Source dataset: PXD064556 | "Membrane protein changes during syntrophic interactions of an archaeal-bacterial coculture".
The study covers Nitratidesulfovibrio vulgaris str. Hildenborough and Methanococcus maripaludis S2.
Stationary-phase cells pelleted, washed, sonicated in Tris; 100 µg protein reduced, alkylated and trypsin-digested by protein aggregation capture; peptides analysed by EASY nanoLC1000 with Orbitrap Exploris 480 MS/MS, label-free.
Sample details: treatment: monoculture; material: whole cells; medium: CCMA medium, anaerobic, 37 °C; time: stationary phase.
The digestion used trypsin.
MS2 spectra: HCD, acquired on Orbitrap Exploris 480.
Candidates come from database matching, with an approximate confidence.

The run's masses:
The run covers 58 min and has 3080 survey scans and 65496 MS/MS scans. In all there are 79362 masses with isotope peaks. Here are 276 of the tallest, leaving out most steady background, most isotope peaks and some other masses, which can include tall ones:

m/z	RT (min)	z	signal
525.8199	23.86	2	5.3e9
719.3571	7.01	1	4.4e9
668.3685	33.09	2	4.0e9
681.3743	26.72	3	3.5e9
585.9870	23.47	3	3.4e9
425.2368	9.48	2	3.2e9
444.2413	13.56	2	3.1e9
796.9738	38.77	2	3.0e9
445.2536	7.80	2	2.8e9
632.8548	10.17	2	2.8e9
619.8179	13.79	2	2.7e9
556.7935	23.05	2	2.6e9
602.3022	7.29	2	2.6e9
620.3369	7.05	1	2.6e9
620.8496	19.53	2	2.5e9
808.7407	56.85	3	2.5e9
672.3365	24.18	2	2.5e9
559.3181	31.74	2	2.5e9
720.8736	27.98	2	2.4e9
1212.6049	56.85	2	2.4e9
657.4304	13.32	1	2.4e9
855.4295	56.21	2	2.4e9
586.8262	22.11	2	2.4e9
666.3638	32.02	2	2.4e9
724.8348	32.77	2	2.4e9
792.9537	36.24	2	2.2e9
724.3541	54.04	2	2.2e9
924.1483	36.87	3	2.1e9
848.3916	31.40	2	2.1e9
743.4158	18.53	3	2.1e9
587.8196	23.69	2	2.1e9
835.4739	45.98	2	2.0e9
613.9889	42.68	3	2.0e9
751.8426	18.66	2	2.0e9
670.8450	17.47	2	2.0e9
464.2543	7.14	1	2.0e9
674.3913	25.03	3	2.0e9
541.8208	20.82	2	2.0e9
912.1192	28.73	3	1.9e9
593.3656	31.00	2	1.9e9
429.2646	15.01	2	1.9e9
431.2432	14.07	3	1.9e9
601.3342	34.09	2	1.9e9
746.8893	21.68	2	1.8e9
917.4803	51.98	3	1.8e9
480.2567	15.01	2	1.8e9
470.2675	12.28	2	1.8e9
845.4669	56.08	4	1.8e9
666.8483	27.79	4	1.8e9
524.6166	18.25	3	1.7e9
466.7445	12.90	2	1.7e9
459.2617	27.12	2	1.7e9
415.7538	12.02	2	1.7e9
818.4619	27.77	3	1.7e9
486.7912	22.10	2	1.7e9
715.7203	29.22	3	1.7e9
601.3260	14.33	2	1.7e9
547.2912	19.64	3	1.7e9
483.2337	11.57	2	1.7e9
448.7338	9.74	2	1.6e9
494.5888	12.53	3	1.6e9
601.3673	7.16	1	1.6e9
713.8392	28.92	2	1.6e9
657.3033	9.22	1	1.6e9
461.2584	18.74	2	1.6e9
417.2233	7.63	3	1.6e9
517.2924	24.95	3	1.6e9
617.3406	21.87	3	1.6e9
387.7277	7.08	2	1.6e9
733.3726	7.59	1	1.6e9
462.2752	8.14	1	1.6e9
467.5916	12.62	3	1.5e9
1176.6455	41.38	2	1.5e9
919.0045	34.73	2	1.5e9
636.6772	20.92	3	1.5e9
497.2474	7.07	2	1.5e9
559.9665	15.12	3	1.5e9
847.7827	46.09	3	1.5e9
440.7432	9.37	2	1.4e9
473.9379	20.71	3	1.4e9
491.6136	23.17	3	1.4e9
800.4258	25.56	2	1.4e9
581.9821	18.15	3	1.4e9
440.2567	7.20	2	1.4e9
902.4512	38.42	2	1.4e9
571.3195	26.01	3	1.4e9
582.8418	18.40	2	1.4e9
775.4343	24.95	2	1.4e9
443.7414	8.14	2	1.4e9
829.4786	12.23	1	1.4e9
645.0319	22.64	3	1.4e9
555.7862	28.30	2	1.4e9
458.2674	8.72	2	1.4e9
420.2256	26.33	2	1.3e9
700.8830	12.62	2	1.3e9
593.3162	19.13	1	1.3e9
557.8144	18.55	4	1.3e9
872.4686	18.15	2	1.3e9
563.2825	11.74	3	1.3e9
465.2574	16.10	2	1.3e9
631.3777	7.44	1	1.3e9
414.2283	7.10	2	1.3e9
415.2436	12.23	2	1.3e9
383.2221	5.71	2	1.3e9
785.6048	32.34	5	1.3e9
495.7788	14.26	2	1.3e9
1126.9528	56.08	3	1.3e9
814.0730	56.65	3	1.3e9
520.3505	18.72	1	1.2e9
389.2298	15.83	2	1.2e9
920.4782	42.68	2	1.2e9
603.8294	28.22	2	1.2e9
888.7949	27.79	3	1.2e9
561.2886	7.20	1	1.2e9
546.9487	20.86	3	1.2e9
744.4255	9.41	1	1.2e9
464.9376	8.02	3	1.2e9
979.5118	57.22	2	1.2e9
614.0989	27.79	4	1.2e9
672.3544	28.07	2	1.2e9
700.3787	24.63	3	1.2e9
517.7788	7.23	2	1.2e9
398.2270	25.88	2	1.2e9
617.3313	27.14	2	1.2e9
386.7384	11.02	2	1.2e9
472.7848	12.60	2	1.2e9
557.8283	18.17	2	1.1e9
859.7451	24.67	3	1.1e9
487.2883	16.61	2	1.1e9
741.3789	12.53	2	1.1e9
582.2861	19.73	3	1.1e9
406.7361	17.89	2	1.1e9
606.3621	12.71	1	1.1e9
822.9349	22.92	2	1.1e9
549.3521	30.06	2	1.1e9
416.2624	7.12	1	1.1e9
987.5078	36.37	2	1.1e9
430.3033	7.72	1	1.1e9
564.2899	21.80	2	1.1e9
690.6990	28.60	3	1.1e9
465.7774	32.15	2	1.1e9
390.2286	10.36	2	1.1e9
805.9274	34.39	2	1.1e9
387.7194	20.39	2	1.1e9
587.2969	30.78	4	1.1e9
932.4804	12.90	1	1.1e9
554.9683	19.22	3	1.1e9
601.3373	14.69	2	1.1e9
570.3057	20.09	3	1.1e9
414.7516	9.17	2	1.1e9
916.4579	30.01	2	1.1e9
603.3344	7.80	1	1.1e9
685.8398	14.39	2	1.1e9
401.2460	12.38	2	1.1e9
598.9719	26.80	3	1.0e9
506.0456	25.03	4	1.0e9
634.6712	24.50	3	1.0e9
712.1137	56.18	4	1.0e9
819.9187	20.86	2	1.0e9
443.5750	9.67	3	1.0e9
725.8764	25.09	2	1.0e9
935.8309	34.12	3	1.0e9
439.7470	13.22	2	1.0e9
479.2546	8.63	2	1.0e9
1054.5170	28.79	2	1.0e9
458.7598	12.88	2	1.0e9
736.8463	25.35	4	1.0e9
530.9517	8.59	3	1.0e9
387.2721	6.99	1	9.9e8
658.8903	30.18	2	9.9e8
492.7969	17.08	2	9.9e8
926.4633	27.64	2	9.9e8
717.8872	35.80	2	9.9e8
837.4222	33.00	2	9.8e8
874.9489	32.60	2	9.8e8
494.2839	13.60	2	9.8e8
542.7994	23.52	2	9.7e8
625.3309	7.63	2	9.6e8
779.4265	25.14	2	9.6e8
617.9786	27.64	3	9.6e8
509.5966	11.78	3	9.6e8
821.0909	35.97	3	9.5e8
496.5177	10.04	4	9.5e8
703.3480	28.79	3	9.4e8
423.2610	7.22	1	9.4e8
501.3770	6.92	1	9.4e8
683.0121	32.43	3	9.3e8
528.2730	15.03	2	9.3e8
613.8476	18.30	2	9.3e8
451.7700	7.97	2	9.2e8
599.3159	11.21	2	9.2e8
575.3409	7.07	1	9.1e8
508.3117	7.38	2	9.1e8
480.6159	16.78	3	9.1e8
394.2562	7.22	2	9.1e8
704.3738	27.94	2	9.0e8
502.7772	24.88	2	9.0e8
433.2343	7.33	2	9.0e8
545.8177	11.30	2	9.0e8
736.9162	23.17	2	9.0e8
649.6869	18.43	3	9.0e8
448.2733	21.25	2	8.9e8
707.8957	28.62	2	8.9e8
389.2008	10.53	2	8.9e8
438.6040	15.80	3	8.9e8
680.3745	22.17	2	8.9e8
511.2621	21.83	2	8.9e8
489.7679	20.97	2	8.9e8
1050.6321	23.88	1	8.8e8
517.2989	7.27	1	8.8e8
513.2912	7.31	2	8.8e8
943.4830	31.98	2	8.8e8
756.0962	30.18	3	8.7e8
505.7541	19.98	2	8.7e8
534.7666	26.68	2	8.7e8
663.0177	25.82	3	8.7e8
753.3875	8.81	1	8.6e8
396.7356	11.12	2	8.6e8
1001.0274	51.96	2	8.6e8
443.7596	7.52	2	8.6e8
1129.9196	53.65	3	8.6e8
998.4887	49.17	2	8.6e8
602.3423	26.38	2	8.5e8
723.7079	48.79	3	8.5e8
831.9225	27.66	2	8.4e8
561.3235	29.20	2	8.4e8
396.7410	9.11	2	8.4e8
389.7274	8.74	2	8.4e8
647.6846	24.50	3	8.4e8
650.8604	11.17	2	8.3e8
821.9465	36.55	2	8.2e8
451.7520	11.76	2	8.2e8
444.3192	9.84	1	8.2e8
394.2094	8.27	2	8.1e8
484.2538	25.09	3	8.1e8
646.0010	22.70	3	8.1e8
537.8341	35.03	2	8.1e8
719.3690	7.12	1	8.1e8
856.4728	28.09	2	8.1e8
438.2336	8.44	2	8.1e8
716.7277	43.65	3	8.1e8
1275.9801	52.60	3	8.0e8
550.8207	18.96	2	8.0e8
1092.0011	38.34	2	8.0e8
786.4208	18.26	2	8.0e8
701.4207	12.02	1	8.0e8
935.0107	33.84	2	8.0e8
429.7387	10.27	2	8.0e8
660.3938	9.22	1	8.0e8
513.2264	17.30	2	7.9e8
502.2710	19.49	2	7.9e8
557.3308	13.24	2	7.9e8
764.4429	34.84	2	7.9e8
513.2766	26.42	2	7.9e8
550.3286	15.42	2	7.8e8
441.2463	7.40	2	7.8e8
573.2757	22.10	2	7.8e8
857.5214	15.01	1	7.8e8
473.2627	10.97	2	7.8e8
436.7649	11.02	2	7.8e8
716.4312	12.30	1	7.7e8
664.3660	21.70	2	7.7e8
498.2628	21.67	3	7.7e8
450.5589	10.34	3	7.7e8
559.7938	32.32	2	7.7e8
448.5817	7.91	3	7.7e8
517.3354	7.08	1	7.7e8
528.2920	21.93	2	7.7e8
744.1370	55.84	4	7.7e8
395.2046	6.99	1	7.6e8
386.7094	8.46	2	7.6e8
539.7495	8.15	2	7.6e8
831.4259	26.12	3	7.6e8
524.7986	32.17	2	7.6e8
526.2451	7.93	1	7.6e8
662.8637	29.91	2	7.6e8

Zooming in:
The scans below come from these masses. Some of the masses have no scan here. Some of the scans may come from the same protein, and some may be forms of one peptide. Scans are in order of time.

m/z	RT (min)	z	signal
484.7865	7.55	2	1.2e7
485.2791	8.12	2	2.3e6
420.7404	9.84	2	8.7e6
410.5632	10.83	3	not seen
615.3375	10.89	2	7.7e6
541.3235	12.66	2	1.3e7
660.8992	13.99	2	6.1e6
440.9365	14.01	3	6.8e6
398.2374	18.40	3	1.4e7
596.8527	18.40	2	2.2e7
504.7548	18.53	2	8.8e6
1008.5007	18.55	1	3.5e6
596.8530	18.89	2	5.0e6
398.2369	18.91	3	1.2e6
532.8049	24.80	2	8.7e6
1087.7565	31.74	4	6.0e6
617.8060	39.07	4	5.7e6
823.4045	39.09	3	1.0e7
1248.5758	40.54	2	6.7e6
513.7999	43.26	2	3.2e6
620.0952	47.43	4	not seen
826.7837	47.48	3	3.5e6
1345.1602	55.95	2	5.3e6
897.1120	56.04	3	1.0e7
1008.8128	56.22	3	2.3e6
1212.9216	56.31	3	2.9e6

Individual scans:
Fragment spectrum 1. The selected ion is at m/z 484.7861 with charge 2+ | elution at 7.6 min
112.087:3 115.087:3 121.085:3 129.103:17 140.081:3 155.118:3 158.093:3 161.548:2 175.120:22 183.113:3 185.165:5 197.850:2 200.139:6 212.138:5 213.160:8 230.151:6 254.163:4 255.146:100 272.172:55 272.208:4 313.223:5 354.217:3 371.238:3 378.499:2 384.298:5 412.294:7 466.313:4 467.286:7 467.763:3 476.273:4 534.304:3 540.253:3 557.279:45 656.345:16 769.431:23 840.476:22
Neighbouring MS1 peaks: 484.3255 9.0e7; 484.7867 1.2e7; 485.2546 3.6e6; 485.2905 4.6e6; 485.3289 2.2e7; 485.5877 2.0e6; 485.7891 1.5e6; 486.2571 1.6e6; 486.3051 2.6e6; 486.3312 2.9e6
Ions assigned: 112.09 Imm-R-NH3, 158.09 y1-NH3+, 175.12 y1+, 183.11 b2-NH3+, 200.14 b2+, 313.22 b3+, 384.30 a4+, 412.29 b4+, 476.27 prec-NH3++, 540.25 y5-NH3+, 557.28 y5+, 656.35 y6+, 769.43 y7+, 840.48 y8+
Best hit: KAIVPNNGR (confidence 0.99)

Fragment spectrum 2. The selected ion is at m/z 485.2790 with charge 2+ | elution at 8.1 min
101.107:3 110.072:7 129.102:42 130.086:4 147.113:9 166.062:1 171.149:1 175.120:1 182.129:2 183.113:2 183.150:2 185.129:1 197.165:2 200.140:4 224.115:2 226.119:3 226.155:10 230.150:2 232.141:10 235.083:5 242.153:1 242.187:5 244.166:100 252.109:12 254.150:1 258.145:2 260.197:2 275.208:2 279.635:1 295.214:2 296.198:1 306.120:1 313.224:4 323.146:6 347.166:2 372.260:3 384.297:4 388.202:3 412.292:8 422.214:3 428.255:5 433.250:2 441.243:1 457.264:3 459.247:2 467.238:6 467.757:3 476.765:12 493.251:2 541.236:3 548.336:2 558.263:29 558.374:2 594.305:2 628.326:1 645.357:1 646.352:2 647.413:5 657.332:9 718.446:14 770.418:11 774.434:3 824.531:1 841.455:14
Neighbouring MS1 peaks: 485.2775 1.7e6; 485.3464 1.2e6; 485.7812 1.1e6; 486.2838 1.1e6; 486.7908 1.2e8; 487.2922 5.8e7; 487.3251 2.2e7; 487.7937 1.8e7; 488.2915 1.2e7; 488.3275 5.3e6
Relative to scan 1, the neutral mass is about 0.99 Da heavier. Shared peaks include that scan's b2+, b3+, b4+ and y1+. Shifted by that mass: scan 1's y5+ to 558.26, y6+ to 657.33, y7+ to 770.42, y8+ to 841.46.
Ions assigned: 101.11 a1+, 175.12 y1+, 182.13 b2-H2O+, 183.11 b2-NH3+, 200.14 b2+, 232.14 y2+, 279.64 y5++, 295.21 b3-H2O+, 296.20 b3-NH3+, 313.22 b3+, 347.17 y3+, 384.30 a4+, 412.29 b4+, 476.77 prec-NH3++, 541.24 y5-NH3+, 558.26 y5+, 657.33 y6+, 770.42 y7+, 841.46 y8+
Best hit: KAIVPNN[+0.9840]GR (confidence 0.95)

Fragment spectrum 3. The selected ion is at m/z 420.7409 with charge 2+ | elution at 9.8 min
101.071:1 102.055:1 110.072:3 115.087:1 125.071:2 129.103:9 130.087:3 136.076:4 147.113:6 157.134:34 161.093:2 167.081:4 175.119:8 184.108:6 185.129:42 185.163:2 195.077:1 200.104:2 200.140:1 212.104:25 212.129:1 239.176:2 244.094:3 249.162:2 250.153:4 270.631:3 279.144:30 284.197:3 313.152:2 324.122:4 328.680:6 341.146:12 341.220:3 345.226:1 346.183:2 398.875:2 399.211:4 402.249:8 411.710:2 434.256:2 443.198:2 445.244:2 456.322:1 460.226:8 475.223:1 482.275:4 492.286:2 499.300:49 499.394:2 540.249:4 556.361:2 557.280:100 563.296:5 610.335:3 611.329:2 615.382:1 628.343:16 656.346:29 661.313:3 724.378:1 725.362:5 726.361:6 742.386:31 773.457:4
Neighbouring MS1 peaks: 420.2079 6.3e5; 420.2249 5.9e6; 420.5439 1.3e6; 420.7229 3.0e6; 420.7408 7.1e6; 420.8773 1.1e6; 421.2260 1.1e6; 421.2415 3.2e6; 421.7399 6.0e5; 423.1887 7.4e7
Compared with scan 1, this peptide measures about 128.09 Da lighter. Recurring here: that scan's y1+, y5+ and y6+. Shifted by that mass: scan 1's b3+ to 185.13 (b2+ here), b4+ to 284.20 (b3+ here).
Ions assigned: 157.13 a2+, 175.12 y1+, 184.11 int. PN-CO, 185.13 b2+, 212.10 int. PN, 270.63 y5-NH3++, 279.14 y5++, 284.20 b3+, 328.68 y6++, 346.18 y3+, 443.20 y4-NH3+, 460.23 y4+, 540.25 y5-NH3+, 557.28 y5+, 656.35 y6+
Best hit: AIVPNNGR (confidence 0.99)

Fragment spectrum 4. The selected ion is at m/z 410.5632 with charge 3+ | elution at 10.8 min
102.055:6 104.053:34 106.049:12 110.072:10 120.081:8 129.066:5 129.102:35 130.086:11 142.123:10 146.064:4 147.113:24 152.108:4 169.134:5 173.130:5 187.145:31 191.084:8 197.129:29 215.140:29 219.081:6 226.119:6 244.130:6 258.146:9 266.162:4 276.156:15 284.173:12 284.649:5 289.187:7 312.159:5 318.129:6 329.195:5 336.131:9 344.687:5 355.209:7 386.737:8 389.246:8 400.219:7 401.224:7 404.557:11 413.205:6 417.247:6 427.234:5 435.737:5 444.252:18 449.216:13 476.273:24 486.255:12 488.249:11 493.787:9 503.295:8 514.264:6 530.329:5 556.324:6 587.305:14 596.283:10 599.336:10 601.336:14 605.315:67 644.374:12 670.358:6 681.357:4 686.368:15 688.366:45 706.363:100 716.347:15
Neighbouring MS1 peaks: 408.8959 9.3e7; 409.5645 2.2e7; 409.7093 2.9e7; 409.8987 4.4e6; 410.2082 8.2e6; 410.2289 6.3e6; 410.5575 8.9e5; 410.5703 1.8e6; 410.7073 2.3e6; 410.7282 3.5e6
Ions assigned: 102.06 a1+, 110.07 Imm-H, 120.08 Imm-F, 129.10 y1-H2O+, 130.09 y1-NH3+, 147.11 y1+, 336.13 b3-H2O+, 389.25 y3+, 404.56 prec-H2O+++, 449.22 b4-H2O+, 503.30 y4+, 596.28 b5-H2O+
Best hit: ESHLFLNNKK (confidence 0.90)

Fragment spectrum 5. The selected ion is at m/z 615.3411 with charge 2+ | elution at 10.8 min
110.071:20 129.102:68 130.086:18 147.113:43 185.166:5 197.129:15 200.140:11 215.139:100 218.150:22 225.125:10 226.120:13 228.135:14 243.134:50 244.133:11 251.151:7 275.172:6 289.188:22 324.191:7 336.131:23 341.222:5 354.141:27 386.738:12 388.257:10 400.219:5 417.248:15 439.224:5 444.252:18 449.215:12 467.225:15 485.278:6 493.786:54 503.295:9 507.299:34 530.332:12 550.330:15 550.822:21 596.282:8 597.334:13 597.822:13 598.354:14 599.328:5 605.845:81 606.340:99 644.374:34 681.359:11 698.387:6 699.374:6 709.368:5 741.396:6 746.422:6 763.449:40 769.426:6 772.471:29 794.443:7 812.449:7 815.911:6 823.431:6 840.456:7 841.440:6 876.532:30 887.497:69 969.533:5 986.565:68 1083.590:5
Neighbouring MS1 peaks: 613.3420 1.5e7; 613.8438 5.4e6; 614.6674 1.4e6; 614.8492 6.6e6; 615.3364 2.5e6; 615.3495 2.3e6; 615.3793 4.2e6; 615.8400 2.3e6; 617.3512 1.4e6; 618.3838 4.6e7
Ions assigned: 110.07 Imm-H, 129.10 y1-H2O+, 130.09 y1-NH3+, 147.11 y1+, 336.13 b3-H2O+, 354.14 b3+, 449.22 b4-H2O+, 467.23 b4+, 503.30 y4+, 507.30 y8++, 596.28 b5-H2O+, 709.37 b6-H2O+, 746.42 y6-NH3+, 763.45 y6+, 876.53 y7+, 1083.59 y9-NH3+
Best hit: ESHLFLNNKK (confidence 0.99)
Probably mixed in: EIVDKNIQAAK, charge 2, m/z 614.85; its peaks: 218.15 y2+, 243.13 b2+, 289.19 y3+, 417.25 y4+, 530.33 y5+, 644.37 y6+, 772.47 y7+, 812.45 b7+, 887.50 y8+, 986.57 y9+

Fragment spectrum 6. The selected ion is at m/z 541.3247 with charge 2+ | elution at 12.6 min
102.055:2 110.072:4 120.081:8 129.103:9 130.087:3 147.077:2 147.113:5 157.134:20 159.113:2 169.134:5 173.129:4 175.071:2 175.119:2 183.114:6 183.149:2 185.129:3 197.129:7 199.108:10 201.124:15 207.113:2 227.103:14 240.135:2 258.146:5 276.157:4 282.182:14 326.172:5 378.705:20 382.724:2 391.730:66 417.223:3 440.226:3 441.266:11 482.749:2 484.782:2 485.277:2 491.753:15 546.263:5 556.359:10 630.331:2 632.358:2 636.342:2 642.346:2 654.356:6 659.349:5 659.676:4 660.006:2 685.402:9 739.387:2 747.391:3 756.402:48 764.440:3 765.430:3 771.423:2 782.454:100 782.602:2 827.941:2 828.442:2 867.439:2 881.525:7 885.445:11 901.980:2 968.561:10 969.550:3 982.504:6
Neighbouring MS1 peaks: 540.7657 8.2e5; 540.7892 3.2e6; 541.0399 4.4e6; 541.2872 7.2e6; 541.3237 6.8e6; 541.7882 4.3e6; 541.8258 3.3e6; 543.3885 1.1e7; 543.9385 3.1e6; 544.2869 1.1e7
Ions assigned: 102.06 Imm-E, 129.10 y1-H2O+, 130.09 y1-NH3+, 147.11 y1+, 173.13 a2+, 183.11 b2-H2O+, 199.11 int. PE-CO, 201.12 b2+, 227.10 int. PE, 282.18 b3-H2O+, 382.72 y7-H2O++, 391.73 y7++, 440.23 int. PEGR, 441.27 y8++, 484.78 y9++, 556.36 y5+, 685.40 y6+, 764.44 y7-H2O+, 765.43 y7-NH3+, 782.45 y7+, 881.53 y8+, 968.56 y9+
Best hit: ISVPEGRPVK (confidence 0.99)
Probably mixed in: VPEPIEQNR, charge 2, m/z 541.29; its peaks: 175.12 y1+, 197.13 b2+, 326.17 b3+, 417.22 y3+, 546.26 y4+, 659.35 y5+, 756.40 y6+, 885.45 y7+, 982.50 y8+

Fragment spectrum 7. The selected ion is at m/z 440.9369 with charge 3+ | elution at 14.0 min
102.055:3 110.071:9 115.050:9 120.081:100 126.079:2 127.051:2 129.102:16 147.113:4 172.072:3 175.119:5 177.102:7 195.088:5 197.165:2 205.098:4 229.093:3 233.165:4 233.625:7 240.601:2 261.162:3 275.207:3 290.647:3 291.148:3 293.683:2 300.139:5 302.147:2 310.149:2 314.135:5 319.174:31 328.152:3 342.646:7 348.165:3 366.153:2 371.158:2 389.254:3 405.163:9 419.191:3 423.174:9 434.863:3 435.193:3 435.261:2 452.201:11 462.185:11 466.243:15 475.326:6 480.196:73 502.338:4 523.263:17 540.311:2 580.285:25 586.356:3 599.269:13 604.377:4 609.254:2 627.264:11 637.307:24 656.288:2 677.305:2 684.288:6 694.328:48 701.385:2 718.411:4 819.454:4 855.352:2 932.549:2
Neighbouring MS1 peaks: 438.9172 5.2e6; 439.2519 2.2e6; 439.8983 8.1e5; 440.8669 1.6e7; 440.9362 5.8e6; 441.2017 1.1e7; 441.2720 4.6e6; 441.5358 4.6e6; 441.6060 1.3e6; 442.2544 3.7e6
Ions assigned: 102.06 Imm-E, 120.08 Imm-F, 129.10 y1-H2O+, 147.11 y1+, 275.21 y2+, 293.68 b5-NH3++, 389.25 b3+, 435.26 prec-NH3+++, 475.33 y4+, 502.34 b4+, 540.31 y9++, 586.36 b5-NH3+, 604.38 y5+, 701.39 y6-NH3+, 718.41 y6+, 819.45 y7+, 932.55 y8+
Best hit: KLFLTNETVKK (confidence 0.99)
Probably mixed in: HGGGGGGFGGGGFGSR, charge 3, m/z 440.87; its peaks: 175.12 y1+, 195.09 b2+, 319.17 y3+, 366.15 b5+, 423.17 b6+, 466.24 y4+, 480.20 b7+, 523.26 y5+, 580.29 y6+, 627.26 b8+, 637.31 y7+, 684.29 b9+, 694.33 y8+, 855.35 b12+

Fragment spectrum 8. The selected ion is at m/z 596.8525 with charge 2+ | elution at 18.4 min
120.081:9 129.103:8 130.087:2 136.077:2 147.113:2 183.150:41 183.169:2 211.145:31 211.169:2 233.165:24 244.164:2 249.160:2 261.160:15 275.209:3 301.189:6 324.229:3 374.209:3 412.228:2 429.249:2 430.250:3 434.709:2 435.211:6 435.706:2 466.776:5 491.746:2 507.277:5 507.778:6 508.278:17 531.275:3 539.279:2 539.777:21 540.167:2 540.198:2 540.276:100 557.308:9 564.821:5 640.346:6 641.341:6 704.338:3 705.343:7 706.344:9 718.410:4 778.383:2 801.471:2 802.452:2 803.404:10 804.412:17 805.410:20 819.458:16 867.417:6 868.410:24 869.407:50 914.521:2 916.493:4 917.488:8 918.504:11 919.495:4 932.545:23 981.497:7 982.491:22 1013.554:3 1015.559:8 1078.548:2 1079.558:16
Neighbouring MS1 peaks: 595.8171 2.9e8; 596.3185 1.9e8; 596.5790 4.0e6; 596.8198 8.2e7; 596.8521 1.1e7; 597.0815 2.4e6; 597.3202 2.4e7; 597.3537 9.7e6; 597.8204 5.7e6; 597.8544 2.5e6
Against scan 7, the neutral mass is about 128.10 Da lighter. Recurring here: that scan's y1+, y2+, y6+, y7+ and y8+. Moved by the same mass: scan 7's b3+ to 261.16 (b2+ here).
Ions assigned: 120.08 Imm-F, 129.10 y1-H2O+, 130.09 y1-NH3+, 147.11 y1+, 233.17 a2+, 261.16 b2+, 275.21 y2+, 466.78 y8++, 718.41 y6+, 819.46 y7+, 918.50 b8+, 932.55 y8+
Best hit: LFLTNETVKK (confidence 0.99)
Probably mixed in: IPIYM[+15.9949]GAQGPK, charge 2, m/z 595.82; its peaks: 211.15 b2+, 301.19 y3+, 324.23 b3+, 429.25 y4+, 557.31 y6+, 704.34 y7+

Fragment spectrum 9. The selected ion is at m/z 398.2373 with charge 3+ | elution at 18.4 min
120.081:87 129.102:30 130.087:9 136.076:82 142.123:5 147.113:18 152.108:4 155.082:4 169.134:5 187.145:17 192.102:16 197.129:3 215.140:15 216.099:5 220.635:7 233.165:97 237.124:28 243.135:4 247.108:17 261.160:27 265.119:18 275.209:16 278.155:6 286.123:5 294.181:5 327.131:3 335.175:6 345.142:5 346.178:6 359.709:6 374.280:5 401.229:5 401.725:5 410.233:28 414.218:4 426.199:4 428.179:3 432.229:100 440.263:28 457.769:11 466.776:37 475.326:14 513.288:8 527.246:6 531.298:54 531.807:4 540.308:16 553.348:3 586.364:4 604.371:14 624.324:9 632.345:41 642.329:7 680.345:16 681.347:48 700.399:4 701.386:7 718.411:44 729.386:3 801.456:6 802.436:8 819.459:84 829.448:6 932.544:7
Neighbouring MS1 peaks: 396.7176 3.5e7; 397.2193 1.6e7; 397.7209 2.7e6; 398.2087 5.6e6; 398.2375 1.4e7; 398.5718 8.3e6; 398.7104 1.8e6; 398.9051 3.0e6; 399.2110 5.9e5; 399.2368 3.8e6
Same neutral mass as scan 8, in a different charge state and at about the same time. The peaks in common include scan 8's b2+, y1+, y2+, y6+, y7+, y8+ and y8++.
Ions assigned: 120.08 Imm-F, 129.10 y1-H2O+, 130.09 y1-NH3+, 147.11 y1+, 187.15 int. LT-CO, 197.13 int. LT-H2O, 215.14 int. LT, 216.10 int. TN, 233.17 a2+, 261.16 b2+, 275.21 y2+, 327.13 int. TNE-H2O, 345.14 int. TNE, 359.71 y6++, 374.28 y3+, 401.23 y7-H2O++, 410.23 y7++, 457.77 y8-H2O++, 466.78 y8++, 475.33 y4+, 540.31 y9++, 586.36 y5-H2O+, 604.37 y5+, 700.40 y6-H2O+, 701.39 y6-NH3+, 718.41 y6+, 801.46 y7-H2O+, 802.44 y7-NH3+, 819.46 y7+, 932.54 y8+
Best hit: LFLTNETVKK (confidence 0.99)

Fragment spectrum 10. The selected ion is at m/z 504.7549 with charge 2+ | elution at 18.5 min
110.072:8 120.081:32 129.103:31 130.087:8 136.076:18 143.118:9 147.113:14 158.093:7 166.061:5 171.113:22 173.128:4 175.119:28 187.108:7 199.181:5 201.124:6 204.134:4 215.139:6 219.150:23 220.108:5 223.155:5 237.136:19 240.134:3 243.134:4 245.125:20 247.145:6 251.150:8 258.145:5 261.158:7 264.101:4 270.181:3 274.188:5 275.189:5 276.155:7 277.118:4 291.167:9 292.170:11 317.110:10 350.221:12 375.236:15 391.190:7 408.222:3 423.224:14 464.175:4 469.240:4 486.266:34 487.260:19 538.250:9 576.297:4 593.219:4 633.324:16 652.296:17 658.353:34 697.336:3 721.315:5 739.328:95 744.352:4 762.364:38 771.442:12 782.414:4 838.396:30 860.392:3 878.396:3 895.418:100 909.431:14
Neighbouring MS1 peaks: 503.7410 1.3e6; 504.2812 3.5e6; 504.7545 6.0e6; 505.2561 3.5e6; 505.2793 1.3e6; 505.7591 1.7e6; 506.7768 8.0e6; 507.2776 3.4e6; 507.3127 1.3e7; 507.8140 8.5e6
Ions assigned: 120.08 Imm-F, 129.10 y1-H2O+, 130.09 y1-NH3+, 143.12 a2+, 147.11 y1+, 171.11 b2+, 187.11 int. VS, 258.15 y2-H2O+, 270.18 b3+, 276.16 y2+, 277.12 int. FE, 317.11 int. SND, 423.22 y3+, 464.18 int. SNDF, 538.25 y4+, 652.30 y5+, 721.32 y6-H2O+, 739.33 y6+, 838.40 y7+, 878.40 y8-NH3+, 895.42 y8+
Best hit: LGVSNDFEK (confidence 0.99)

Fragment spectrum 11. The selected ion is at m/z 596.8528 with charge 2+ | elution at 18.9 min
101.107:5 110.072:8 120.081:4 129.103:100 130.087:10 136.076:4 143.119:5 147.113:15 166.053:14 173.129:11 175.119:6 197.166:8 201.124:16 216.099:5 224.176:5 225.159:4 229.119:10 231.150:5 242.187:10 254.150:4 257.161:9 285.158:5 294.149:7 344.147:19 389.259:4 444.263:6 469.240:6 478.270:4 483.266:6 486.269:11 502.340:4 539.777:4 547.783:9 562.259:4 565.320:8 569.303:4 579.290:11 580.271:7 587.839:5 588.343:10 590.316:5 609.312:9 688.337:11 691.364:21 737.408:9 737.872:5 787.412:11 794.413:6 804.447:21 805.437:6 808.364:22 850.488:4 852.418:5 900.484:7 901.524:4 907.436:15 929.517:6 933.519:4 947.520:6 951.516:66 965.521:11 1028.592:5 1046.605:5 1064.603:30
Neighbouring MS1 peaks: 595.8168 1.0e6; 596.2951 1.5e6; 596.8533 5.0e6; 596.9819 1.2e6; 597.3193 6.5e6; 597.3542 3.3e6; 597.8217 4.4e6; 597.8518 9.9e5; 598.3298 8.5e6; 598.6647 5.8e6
Compared with scan 7, this peptide measures about 128.10 Da lighter. Recurring here: that scan's b3+, b4+ and y1+. Moved by the same mass: scan 7's y6+ to 590.32 (y5+ here), y7+ to 691.36 (y6+ here), y8+ to 804.45 (y7+ here).
Ions assigned: 101.11 a1+, 120.08 Imm-F, 129.10 y1-H2O+, 130.09 y1-NH3+, 147.11 y1+, 224.18 b2-H2O+, 225.16 b2-NH3+, 242.19 b2+, 389.26 b3+, 502.34 b4+, 588.34 prec-NH3++, 590.32 y5+, 691.36 y6+, 804.45 y7+, 929.52 b8-H2O+, 947.52 b8+, 951.52 y8+, 1064.60 y9+
Best hit: KLFLTNETVK (confidence 0.99)
Probably mixed in: VEDIKMALKM[+15.9949], charge 2, m/z 597.32; its peaks: 166.05 y1+, 229.12 b2+, 294.15 y2+, 344.15 b3+, 478.27 y4+, 609.31 y5+, 737.41 y6+, 850.49 y7+, 900.48 b8+, 965.52 y8+

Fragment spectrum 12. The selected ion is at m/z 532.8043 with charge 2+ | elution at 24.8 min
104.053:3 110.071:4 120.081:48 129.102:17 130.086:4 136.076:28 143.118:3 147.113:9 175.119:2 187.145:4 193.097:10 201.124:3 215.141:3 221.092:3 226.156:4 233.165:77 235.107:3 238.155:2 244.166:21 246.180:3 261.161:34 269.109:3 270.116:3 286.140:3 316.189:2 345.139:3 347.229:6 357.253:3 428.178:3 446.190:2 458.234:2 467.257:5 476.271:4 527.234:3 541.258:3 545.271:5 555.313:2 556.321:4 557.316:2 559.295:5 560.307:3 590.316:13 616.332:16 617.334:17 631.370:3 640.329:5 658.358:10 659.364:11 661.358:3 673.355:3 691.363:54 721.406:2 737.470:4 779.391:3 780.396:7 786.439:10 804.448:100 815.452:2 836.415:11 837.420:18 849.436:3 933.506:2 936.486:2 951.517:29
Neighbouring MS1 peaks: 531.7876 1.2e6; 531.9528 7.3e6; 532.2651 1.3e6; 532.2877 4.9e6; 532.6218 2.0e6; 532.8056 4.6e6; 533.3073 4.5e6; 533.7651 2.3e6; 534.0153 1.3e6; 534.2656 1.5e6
Compared with scan 9, this peptide measures about 128.10 Da lighter. Recurring here: that scan's b2+ and y1+. Shifted by that mass: scan 9's y3+ to 246.18 (y2+ here), y4+ to 347.23 (y3+ here), y5+ to 476.27 (y4+ here), y6+ to 590.32 (y5+ here), y7+ to 691.36 (y6+ here).
Ions assigned: 120.08 Imm-F, 129.10 y1-H2O+, 130.09 y1-NH3+, 147.11 y1+, 187.15 int. LT-CO, 201.12 int. TV, 215.14 int. LT, 233.17 a2+, 246.18 y2+, 261.16 b2+, 345.14 int. TNE, 347.23 y3+, 446.19 int. TNET, 467.26 y8-H2O++, 476.27 y4+, 590.32 y5+, 673.36 y6-H2O+, 691.36 y6+, 786.44 y7-H2O+, 804.45 y7+, 933.51 y8-H2O+, 951.52 y8+
Best hit: LFLTNETVK (confidence 0.99)

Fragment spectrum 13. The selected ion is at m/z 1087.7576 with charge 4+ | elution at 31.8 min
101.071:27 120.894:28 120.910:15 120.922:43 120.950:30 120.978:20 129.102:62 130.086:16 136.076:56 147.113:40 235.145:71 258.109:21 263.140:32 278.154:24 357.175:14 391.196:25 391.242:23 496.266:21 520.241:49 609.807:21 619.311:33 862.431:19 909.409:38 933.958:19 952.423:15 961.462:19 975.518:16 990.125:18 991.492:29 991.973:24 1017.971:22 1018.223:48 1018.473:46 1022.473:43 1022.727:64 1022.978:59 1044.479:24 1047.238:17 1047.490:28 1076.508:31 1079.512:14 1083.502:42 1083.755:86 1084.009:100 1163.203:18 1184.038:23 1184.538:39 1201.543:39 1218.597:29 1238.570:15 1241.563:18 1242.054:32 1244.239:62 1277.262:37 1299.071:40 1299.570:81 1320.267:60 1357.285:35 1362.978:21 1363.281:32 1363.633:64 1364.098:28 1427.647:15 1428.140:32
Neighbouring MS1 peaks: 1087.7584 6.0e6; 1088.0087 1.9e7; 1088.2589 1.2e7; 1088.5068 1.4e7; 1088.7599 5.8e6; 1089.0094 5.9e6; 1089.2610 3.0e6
Ions assigned: 101.07 Imm-Q, 129.10 y1-H2O+, 130.09 y1-NH3+, 136.08 Imm-Y, 147.11 y1+, 235.15 a2+, 263.14 b2+, 278.15 y2+, 357.18 int. VQE, 391.20 b3+, 391.24 y3+, 496.27 y8++, 520.24 b4+, 609.81 b10++, 619.31 b5+, 862.43 b7+, 933.96 b15++, 975.52 b8+, 1083.50 prec-NH3++++, 1083.76 prec-NH3++++ iso1, 1084.01 prec-NH3++++ iso2, 1184.04 y20++, 1184.54 y20++ iso1, 1218.60 b10+, 1238.57 b31+++, 1241.56 y21++, 1242.05 y21++ iso1, 1299.07 y22++, 1299.57 y22++ iso1, 1427.65 y24++, 1428.14 y24++ iso1
Best hit: YVQEVKDINEYLEKDDSETENSQQVEEDISREDLMK (confidence 0.90)

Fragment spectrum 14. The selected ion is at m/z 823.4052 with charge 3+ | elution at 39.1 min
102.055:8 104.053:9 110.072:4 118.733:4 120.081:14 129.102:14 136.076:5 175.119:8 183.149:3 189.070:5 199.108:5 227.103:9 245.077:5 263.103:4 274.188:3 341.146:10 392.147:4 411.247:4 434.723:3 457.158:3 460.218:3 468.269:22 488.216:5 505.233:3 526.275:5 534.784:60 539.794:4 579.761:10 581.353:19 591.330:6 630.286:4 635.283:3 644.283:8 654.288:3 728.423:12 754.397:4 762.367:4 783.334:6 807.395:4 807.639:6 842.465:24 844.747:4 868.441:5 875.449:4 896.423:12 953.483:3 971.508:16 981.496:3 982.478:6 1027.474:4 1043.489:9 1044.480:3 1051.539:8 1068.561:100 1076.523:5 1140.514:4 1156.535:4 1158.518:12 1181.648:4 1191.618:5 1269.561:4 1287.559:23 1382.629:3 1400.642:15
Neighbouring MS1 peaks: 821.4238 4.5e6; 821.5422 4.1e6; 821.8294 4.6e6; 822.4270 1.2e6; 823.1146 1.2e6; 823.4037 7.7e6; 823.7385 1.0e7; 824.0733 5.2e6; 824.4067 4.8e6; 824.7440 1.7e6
Ions assigned: 102.06 Imm-E, 104.05 Imm-M, 110.07 Imm-H, 120.08 Imm-F, 136.08 Imm-Y, 175.12 y1+, 189.07 b2+, 199.11 int. PE-CO, 227.10 int. PE, 245.08 int. DE, 263.10 int. FD, 274.19 y2+, 341.15 int. PEN, 392.15 int. FDE, 411.25 y3+, 468.27 y4+, 488.22 int. PENF, 505.23 int. ELFD, 526.28 y9-NH3++, 534.78 y9++, 579.76 b10++, 581.35 y5+, 591.33 y10++, 635.28 b11-H2O++, 644.28 b11++, 654.29 b6+, 728.42 y6+, 783.33 b7+, 842.47 y7+, 896.42 b8+, 971.51 y8+, 1043.49 b9+, 1051.54 y9-NH3+, 1068.56 y9+, 1140.51 b10-H2O+, 1158.52 b10+, 1181.65 y10+, 1287.56 b11+, 1382.63 b12-H2O+, 1400.64 b12+
Best hit: MGSSYKELFDELPENFIGHVR (confidence 0.99)

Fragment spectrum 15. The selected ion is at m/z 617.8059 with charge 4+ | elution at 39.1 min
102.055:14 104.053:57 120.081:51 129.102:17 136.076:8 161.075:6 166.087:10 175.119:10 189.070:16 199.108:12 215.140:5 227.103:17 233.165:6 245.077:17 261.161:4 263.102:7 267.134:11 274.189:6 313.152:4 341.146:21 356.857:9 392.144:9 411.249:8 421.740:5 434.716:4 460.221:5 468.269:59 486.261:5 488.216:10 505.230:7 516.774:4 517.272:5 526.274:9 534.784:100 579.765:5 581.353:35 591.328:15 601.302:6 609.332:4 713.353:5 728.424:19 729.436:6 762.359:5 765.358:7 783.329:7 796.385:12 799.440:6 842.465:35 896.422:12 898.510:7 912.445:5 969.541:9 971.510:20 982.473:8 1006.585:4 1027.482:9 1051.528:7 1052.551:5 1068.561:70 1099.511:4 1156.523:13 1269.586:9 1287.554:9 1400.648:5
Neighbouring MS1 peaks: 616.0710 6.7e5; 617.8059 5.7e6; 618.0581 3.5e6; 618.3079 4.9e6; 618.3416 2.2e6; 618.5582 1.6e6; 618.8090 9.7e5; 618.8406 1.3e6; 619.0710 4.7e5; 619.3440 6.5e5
Same neutral mass as scan 14, at another charge and at about the same time. Recurring here: that scan's y4+, y5+, y6+, y7+, y8+, y9+, y9++ and y10++.
Ions assigned: 102.06 Imm-E, 104.05 Imm-M, 120.08 Imm-F, 136.08 Imm-Y, 161.08 a2+, 175.12 y1+, 189.07 b2+, 199.11 int. PE-CO, 227.10 int. PE, 233.17 int. LF-CO, 245.08 int. DE, 261.16 int. LF, 263.10 int. FD, 274.19 y2+, 341.15 int. PEN, 356.86 y9+++, 392.14 int. FDE, 411.25 y3+, 421.74 y7++, 468.27 y4+, 486.26 y8++, 488.22 int. PENF, 505.23 int. ELFD, 526.27 y9-NH3++, 534.78 y9++, 579.77 b10++, 581.35 y5+, 591.33 y10++, 601.30 int. PENFI, 713.35 y12++, 728.42 y6+, 765.36 b20+++, 783.33 b7+, 842.47 y7+, 896.42 b8+, 971.51 y8+, 1051.53 y9-NH3+, 1068.56 y9+, 1287.55 b11+, 1400.65 b12+
Best hit: MGSSYKELFDELPENFIGHVR (confidence 0.99)

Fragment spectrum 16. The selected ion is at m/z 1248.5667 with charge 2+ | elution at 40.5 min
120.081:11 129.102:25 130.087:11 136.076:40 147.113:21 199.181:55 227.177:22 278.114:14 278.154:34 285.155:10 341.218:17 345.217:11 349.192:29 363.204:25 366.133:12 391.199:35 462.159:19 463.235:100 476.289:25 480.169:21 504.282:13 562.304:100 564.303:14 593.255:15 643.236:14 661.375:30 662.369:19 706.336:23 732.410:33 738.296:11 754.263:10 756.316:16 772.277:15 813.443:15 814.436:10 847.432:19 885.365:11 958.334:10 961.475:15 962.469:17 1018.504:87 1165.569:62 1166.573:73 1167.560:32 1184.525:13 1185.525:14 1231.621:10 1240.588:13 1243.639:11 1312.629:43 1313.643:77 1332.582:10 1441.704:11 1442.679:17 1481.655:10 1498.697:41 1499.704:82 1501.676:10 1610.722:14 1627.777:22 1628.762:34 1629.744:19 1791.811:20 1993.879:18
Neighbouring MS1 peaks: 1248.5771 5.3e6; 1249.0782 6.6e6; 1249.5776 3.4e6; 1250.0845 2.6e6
Ions assigned: 120.08 Imm-F, 129.10 y1-H2O+, 130.09 y1-NH3+, 136.08 Imm-Y, 147.11 y1+, 199.18 a2+, 227.18 b2+, 278.11 int. GGY, 278.15 y2+, 285.16 int. VNA, 341.22 b4+, 349.19 y3+, 366.13 int. YSD, 391.20 int. IGGY, 463.24 y4+, 476.29 a5+, 504.28 b5+, 562.30 y5+, 661.38 y6+, 706.34 b7+, 732.41 y7+, 847.43 y8+, 961.48 y9+, 1018.50 y10+, 1165.57 y11+, 1166.57 y11+ iso1, 1184.53 b11+, 1185.53 b11+ iso1, 1312.63 y12+, 1441.70 y13+, 1481.66 y14-NH3+, 1498.70 y14+, 1610.72 y15-NH3+
Best hit: IIGGYSDYEGEFFGNDAVVNAMK (confidence 0.90)

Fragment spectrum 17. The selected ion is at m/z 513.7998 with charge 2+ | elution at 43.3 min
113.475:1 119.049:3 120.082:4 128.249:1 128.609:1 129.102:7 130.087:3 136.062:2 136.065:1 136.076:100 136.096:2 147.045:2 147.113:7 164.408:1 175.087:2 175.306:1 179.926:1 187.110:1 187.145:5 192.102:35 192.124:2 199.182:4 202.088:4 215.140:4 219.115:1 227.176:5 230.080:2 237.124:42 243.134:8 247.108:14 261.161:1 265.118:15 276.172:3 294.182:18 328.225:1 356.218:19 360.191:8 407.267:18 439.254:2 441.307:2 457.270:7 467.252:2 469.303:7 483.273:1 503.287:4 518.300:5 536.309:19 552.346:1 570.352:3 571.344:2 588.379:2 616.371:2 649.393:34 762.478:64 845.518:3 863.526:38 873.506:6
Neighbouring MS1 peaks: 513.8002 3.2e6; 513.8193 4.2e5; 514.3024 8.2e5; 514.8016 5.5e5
Ions assigned: 120.08 Imm-F, 129.10 y1-H2O+, 130.09 y1-NH3+, 136.08 Imm-Y, 147.11 y1+, 187.15 int. TL-CO, 199.18 int. LL-CO, 215.14 int. TL, 227.18 int. LL, 237.12 a2+, 243.13 int. LE, 247.11 b2-H2O+, 261.16 int. LF, 265.12 b2+, 276.17 y2-H2O+, 294.18 y2+, 328.23 int. TLL, 356.22 int. LLE, 360.19 b3-H2O+, 407.27 y3+, 457.27 int. TLLE, 469.30 int. LLEL, 503.29 int. LELF, 518.30 y4-H2O+, 536.31 y4+, 649.39 y5+, 762.48 y6+, 845.52 y7-H2O+, 863.53 y7+
Best hit: YTLLELFK (confidence 0.99)

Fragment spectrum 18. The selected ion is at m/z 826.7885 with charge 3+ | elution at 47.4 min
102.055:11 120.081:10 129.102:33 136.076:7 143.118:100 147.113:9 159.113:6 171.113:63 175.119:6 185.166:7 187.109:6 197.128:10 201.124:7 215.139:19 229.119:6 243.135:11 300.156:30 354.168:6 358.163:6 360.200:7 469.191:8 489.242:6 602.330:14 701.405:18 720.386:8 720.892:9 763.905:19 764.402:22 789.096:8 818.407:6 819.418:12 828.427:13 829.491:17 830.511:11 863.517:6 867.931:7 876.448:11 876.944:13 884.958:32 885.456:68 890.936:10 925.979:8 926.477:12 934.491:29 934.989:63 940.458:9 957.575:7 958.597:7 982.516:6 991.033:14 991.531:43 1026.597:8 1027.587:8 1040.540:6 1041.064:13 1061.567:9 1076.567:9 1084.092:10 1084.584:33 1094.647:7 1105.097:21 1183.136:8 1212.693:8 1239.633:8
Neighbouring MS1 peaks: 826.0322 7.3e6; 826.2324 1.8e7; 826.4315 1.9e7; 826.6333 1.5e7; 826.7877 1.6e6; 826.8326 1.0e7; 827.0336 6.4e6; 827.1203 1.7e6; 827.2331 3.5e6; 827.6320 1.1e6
Ions assigned: 102.06 Imm-E, 120.08 Imm-F, 129.10 y1-H2O+, 136.08 Imm-Y, 143.12 a2+, 147.11 y1+, 171.11 b2+, 863.52 y7+, 1026.60 y8+, 1061.57 y17++, 1084.09 b19-H2O++, 1084.58 b19-NH3++, 1105.10 y18++, 1183.14 y20++
Best hit: LGVSN[+0.9840]DFEKYLGKYTLLELFK (confidence 0.15); alternatively LGVSNDFEKYLGKYTLLELFK at M+1 (confidence 0.10)
A deamidated peptide is hard to tell from a heavier isotope of the unmodified one.

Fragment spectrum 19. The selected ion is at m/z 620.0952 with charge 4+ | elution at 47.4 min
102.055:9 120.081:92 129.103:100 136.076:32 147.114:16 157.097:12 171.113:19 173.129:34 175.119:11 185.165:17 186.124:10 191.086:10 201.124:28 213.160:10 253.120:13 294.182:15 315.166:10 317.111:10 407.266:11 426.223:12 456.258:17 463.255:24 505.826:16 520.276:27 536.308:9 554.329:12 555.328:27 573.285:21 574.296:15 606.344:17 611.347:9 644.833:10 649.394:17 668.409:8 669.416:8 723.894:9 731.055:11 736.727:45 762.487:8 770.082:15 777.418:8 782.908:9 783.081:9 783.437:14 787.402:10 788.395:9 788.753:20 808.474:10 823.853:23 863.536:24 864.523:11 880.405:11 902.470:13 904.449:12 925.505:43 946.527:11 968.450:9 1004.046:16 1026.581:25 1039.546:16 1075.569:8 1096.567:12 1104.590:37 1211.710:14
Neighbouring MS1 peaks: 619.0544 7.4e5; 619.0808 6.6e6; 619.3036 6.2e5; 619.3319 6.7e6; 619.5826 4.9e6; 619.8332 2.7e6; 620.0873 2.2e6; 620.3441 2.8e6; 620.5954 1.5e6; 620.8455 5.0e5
Against scan 17, this peptide measures about 1450.77 Da heavier. Shared peaks include that scan's y1+, y2+, y3+, y4+, y5+, y6+ and y7+.
Ions assigned: 102.06 Imm-E, 120.08 Imm-F, 129.10 y1-H2O+, 136.08 Imm-Y, 147.11 y1+, 171.11 b2+, 294.18 y2+, 317.11 int. SND, 407.27 y3+, 536.31 y4+, 606.34 y10++, 649.39 y5+, 736.73 y18+++, 762.49 y6+, 788.75 y20+++, 808.47 y13++, 863.54 y7+, 946.53 y15++, 1004.05 y16++, 1026.58 y8+, 1104.59 y18++, 1211.71 y10+
Best hit: LGVSNDFEKYLGKYTLLELFK (confidence 0.90)
Probably mixed in: RGELVLNEYLKEIEDVFNHR, charge 4, m/z 619.08; its peaks: 175.12 y1+, 426.22 y3+, 456.26 b4+, 555.33 b5+, 668.41 b6+

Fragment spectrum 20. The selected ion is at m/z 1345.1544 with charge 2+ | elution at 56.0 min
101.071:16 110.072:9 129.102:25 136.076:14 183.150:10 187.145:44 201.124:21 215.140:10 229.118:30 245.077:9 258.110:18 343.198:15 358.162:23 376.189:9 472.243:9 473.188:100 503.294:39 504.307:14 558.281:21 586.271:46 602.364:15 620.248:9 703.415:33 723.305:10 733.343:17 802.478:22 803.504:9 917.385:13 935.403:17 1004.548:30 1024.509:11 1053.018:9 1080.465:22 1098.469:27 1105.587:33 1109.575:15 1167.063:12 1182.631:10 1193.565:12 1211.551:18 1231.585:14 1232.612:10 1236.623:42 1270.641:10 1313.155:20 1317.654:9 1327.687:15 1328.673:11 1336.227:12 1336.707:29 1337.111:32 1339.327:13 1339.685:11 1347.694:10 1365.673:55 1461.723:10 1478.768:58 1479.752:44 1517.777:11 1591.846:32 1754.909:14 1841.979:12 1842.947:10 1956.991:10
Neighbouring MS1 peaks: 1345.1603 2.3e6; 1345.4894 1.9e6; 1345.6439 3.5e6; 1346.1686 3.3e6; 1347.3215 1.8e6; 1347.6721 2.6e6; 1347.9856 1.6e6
Ions assigned: 129.10 y1-H2O+, 136.08 Imm-Y, 201.12 a2+, 229.12 b2+, 245.08 int. ED, 358.16 b3+, 376.19 int. DIF, 473.19 b4+, 503.29 y4+, 558.28 a5+, 586.27 b5+, 602.36 y5+, 703.42 y6+, 733.34 b6+, 802.48 y7+, 917.39 b8-H2O+, 935.40 b8+, 1004.55 y9+, 1080.47 b9-H2O+, 1098.47 b9+, 1105.59 y10+, 1211.55 b10+, 1236.62 y11+, 1365.67 y12+, 1461.72 y13-NH3+, 1478.77 y13+, 1591.85 y14+, 1754.91 y15+, 1956.99 y17+
Best hit: DIEDIFDSYIIEMTSDVTVNNKK (confidence 0.50); alternatively DIEDLFDSYIIEMTSDVTVNNKK (confidence 0.50)
Mass alone cannot separate the I and L versions.

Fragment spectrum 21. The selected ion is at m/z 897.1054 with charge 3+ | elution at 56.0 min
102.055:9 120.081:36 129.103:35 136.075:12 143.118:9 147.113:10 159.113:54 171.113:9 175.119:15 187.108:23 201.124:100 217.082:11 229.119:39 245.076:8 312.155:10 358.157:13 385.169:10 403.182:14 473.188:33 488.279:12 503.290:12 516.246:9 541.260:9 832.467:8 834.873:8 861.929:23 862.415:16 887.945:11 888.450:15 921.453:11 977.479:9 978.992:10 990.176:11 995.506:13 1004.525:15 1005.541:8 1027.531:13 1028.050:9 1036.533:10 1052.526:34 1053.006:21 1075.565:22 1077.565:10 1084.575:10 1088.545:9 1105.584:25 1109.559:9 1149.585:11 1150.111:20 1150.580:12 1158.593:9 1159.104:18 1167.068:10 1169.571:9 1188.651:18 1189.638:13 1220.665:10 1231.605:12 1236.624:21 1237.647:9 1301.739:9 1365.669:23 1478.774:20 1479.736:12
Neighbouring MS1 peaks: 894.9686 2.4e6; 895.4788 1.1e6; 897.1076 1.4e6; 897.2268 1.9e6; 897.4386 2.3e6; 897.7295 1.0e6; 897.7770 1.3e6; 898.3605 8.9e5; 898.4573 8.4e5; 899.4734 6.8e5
Ions assigned: 102.06 Imm-E, 120.08 Imm-F, 129.10 y1-H2O+, 136.08 Imm-Y, 147.11 y1+, 201.12 a2+, 229.12 b2+, 358.16 b3+, 403.18 int. TSDV, 473.19 b4+, 503.29 y4+, 921.45 y16++, 978.99 y17++, 1004.53 y9+, 1052.53 y18++, 1088.55 y10-NH3+, 1105.58 y10+, 1236.62 y11+, 1365.67 y12+, 1478.77 y13+
Best hit: DIEDIFDSYIIEMTSDVTVNNKK (confidence 0.50); alternatively DIEDLFDSYIIEMTSDVTVNNKK (confidence 0.50)
Mass alone cannot separate the I and L versions.

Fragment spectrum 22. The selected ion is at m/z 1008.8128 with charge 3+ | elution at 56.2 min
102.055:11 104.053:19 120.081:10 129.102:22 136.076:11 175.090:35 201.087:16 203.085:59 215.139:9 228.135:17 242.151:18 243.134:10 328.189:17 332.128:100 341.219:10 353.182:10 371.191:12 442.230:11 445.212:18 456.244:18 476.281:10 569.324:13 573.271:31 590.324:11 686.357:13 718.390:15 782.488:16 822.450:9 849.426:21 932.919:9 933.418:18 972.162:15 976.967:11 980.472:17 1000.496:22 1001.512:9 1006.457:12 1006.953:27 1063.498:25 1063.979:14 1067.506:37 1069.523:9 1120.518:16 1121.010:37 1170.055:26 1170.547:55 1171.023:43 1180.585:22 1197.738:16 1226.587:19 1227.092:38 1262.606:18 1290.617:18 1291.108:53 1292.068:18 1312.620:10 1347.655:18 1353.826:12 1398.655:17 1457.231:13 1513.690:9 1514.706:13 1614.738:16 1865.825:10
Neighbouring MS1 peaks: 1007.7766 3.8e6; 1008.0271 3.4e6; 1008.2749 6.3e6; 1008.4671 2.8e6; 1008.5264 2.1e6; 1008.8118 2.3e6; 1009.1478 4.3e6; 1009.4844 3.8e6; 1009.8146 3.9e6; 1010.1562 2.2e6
Ions assigned: 102.06 Imm-E, 104.05 Imm-M, 120.08 Imm-F, 129.10 y1-H2O+, 136.08 Imm-Y, 175.09 a2+, 201.09 int. AE, 203.09 b2+, 215.14 int. EL-CO, 242.15 int. LGA, 243.13 int. EL, 328.19 int. IVD, 332.13 b3+, 341.22 int. GAIV, 371.19 int. AELG, 445.21 b4+, 476.28 y4+, 573.27 b6+, 590.32 y5+, 686.36 b7+, 718.39 y6+, 849.43 y7+, 932.92 y16++, 933.42 y16++ iso1, 980.47 y8+, 1006.46 y17++, 1006.95 y17++ iso1, 1067.51 y9+, 1120.52 y19++, 1170.06 y20++, 1170.55 y20++ iso1, 1180.59 y10+, 1226.59 y21++, 1227.09 y21++ iso1, 1290.62 y23++, 1291.11 y23++ iso1, 1398.66 y12+, 1513.69 y13+, 1514.71 y13+ iso1, 1614.74 y14+
Best hit: MAELGAIVDIFSYTDSMLSMMQNSNKK (confidence 0.99)

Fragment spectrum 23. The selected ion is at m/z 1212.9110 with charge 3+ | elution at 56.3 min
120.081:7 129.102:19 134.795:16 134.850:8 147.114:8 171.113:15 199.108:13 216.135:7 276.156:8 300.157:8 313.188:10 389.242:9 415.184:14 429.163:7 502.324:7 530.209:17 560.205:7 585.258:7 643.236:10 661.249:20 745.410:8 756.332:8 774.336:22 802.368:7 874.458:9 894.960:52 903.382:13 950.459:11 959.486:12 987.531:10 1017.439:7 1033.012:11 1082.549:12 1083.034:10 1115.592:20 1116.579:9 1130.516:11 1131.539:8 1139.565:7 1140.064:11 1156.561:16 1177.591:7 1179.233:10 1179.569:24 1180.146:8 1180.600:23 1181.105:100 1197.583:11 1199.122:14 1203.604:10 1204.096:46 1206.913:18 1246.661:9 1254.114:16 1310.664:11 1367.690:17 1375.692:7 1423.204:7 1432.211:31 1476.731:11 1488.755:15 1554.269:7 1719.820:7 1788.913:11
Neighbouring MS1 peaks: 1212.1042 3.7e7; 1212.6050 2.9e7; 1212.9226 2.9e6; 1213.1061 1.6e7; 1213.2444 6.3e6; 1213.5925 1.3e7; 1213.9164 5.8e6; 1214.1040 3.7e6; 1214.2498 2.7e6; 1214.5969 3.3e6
Ions assigned: 120.08 Imm-F, 129.10 y1-H2O+, 147.11 y1+, 171.11 a2+, 199.11 b2+, 216.14 int. SK, 276.16 y2+, 300.16 b3+, 313.19 int. PSK, 389.24 y3+, 415.18 b4+, 429.16 int. PTDD, 502.32 y4+, 530.21 b5+, 560.21 int. PTDDM, 643.24 b6-H2O+, 661.25 b6+, 745.41 y6+, 756.33 b7-H2O+, 774.34 b7+, 874.46 y7+, 894.96 y16++, 903.38 b8+, 950.46 y17-H2O++, 959.49 y17++, 987.53 y8+, 1017.44 b9+, 1033.01 y18++, 1082.55 y19++, 1115.59 y10+, 1130.52 b10+, 1131.54 b20++, 1140.06 y20++, 1179.23 y31+++, 1179.57 y31+++ iso1, 1197.58 y21++, 1206.91 prec-H2O+++, 1254.11 y22++, 1310.66 y23++, 1367.69 y24++, 1375.69 y12+, 1423.20 y25-H2O++, 1432.21 y25++, 1476.73 y13+, 1488.76 y26++, 1554.27 y27++, 1719.82 y30++, 1788.91 y16+
Best hit: TPTDDMIENLLDDVFEPSKTEMGAIENELLEK (confidence 0.99)

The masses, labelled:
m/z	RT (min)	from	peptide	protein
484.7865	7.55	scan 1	KAIVPNNGR	Uncharacterized protein (Q6LYK0)
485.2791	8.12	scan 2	KAIVPNN[+0.9840]GR	Uncharacterized protein (Q6LYK0)
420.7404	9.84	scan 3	AIVPNNGR	Uncharacterized protein (Q6LYK0)
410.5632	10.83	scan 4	ESHLFLNNKK	Uncharacterized protein (Q6LYK0)
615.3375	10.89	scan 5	ESHLFLNNKK	Uncharacterized protein (Q6LYK0)
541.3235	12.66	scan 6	ISVPEGRPVK	Uncharacterized protein (Q6LYK0)
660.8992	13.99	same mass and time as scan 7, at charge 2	KLFLTNETVKK	Uncharacterized protein (Q6LYK0)
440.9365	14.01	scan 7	KLFLTNETVKK	Uncharacterized protein (Q6LYK0)
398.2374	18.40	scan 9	LFLTNETVKK	Uncharacterized protein (Q6LYK0)
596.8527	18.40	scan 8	LFLTNETVKK	Uncharacterized protein (Q6LYK0)
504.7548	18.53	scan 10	LGVSNDFEK	Uncharacterized protein (Q6LYK0)
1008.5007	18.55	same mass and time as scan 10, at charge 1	LGVSNDFEK	Uncharacterized protein (Q6LYK0)
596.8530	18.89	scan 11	KLFLTNETVK	Uncharacterized protein (Q6LYK0)
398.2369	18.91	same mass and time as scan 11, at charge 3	KLFLTNETVK	Uncharacterized protein (Q6LYK0)
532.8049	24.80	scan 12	LFLTNETVK	Uncharacterized protein (Q6LYK0)
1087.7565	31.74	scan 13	YVQEVKDINEYLEKDDSETENSQQVEEDISREDLMK	Uncharacterized protein (Q6LYK0)
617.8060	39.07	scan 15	MGSSYKELFDELPENFIGHVR	Uncharacterized protein (Q6LYK0)
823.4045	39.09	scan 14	MGSSYKELFDELPENFIGHVR	Uncharacterized protein (Q6LYK0)
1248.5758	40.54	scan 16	IIGGYSDYEGEFFGNDAVVNAMK	Uncharacterized protein (Q6LYK0)
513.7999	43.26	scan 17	YTLLELFK	Uncharacterized protein (Q6LYK0)
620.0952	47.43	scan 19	LGVSNDFEKYLGKYTLLELFK	Uncharacterized protein (Q6LYK0)
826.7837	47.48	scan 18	LGVSN[+0.9840]DFEKYLGKYTLLELFK (only a guess)	Uncharacterized protein (Q6LYK0), if the peptide is right
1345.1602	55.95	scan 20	DIEDIFDSYIIEMTSDVTVNNKK (I or L uncertain)	Uncharacterized protein (Q6LYK0)
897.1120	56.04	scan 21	DIEDIFDSYIIEMTSDVTVNNKK (I or L uncertain)	Uncharacterized protein (Q6LYK0)
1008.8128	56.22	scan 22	MAELGAIVDIFSYTDSMLSMMQNSNKK	Uncharacterized protein (Q6LYK0)
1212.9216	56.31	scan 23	TPTDDMIENLLDDVFEPSKTEMGAIENELLEK	Uncharacterized protein (Q6LYK0)

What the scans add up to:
- Scans 1, 2, 3, 4, 5, 6, 7, 8, 9, 10, 11, 12, 13, 14, 15, 16, 17, 19, 20, 21, 22 and 23: 17 peptides of Uncharacterized protein (MMP0991, Q6LYK0). These scans cover residues 11-31, 42-111, 118-157, 250-285, 291-322 and 370-392 of its 528 residues. Scan 18 may belong here too.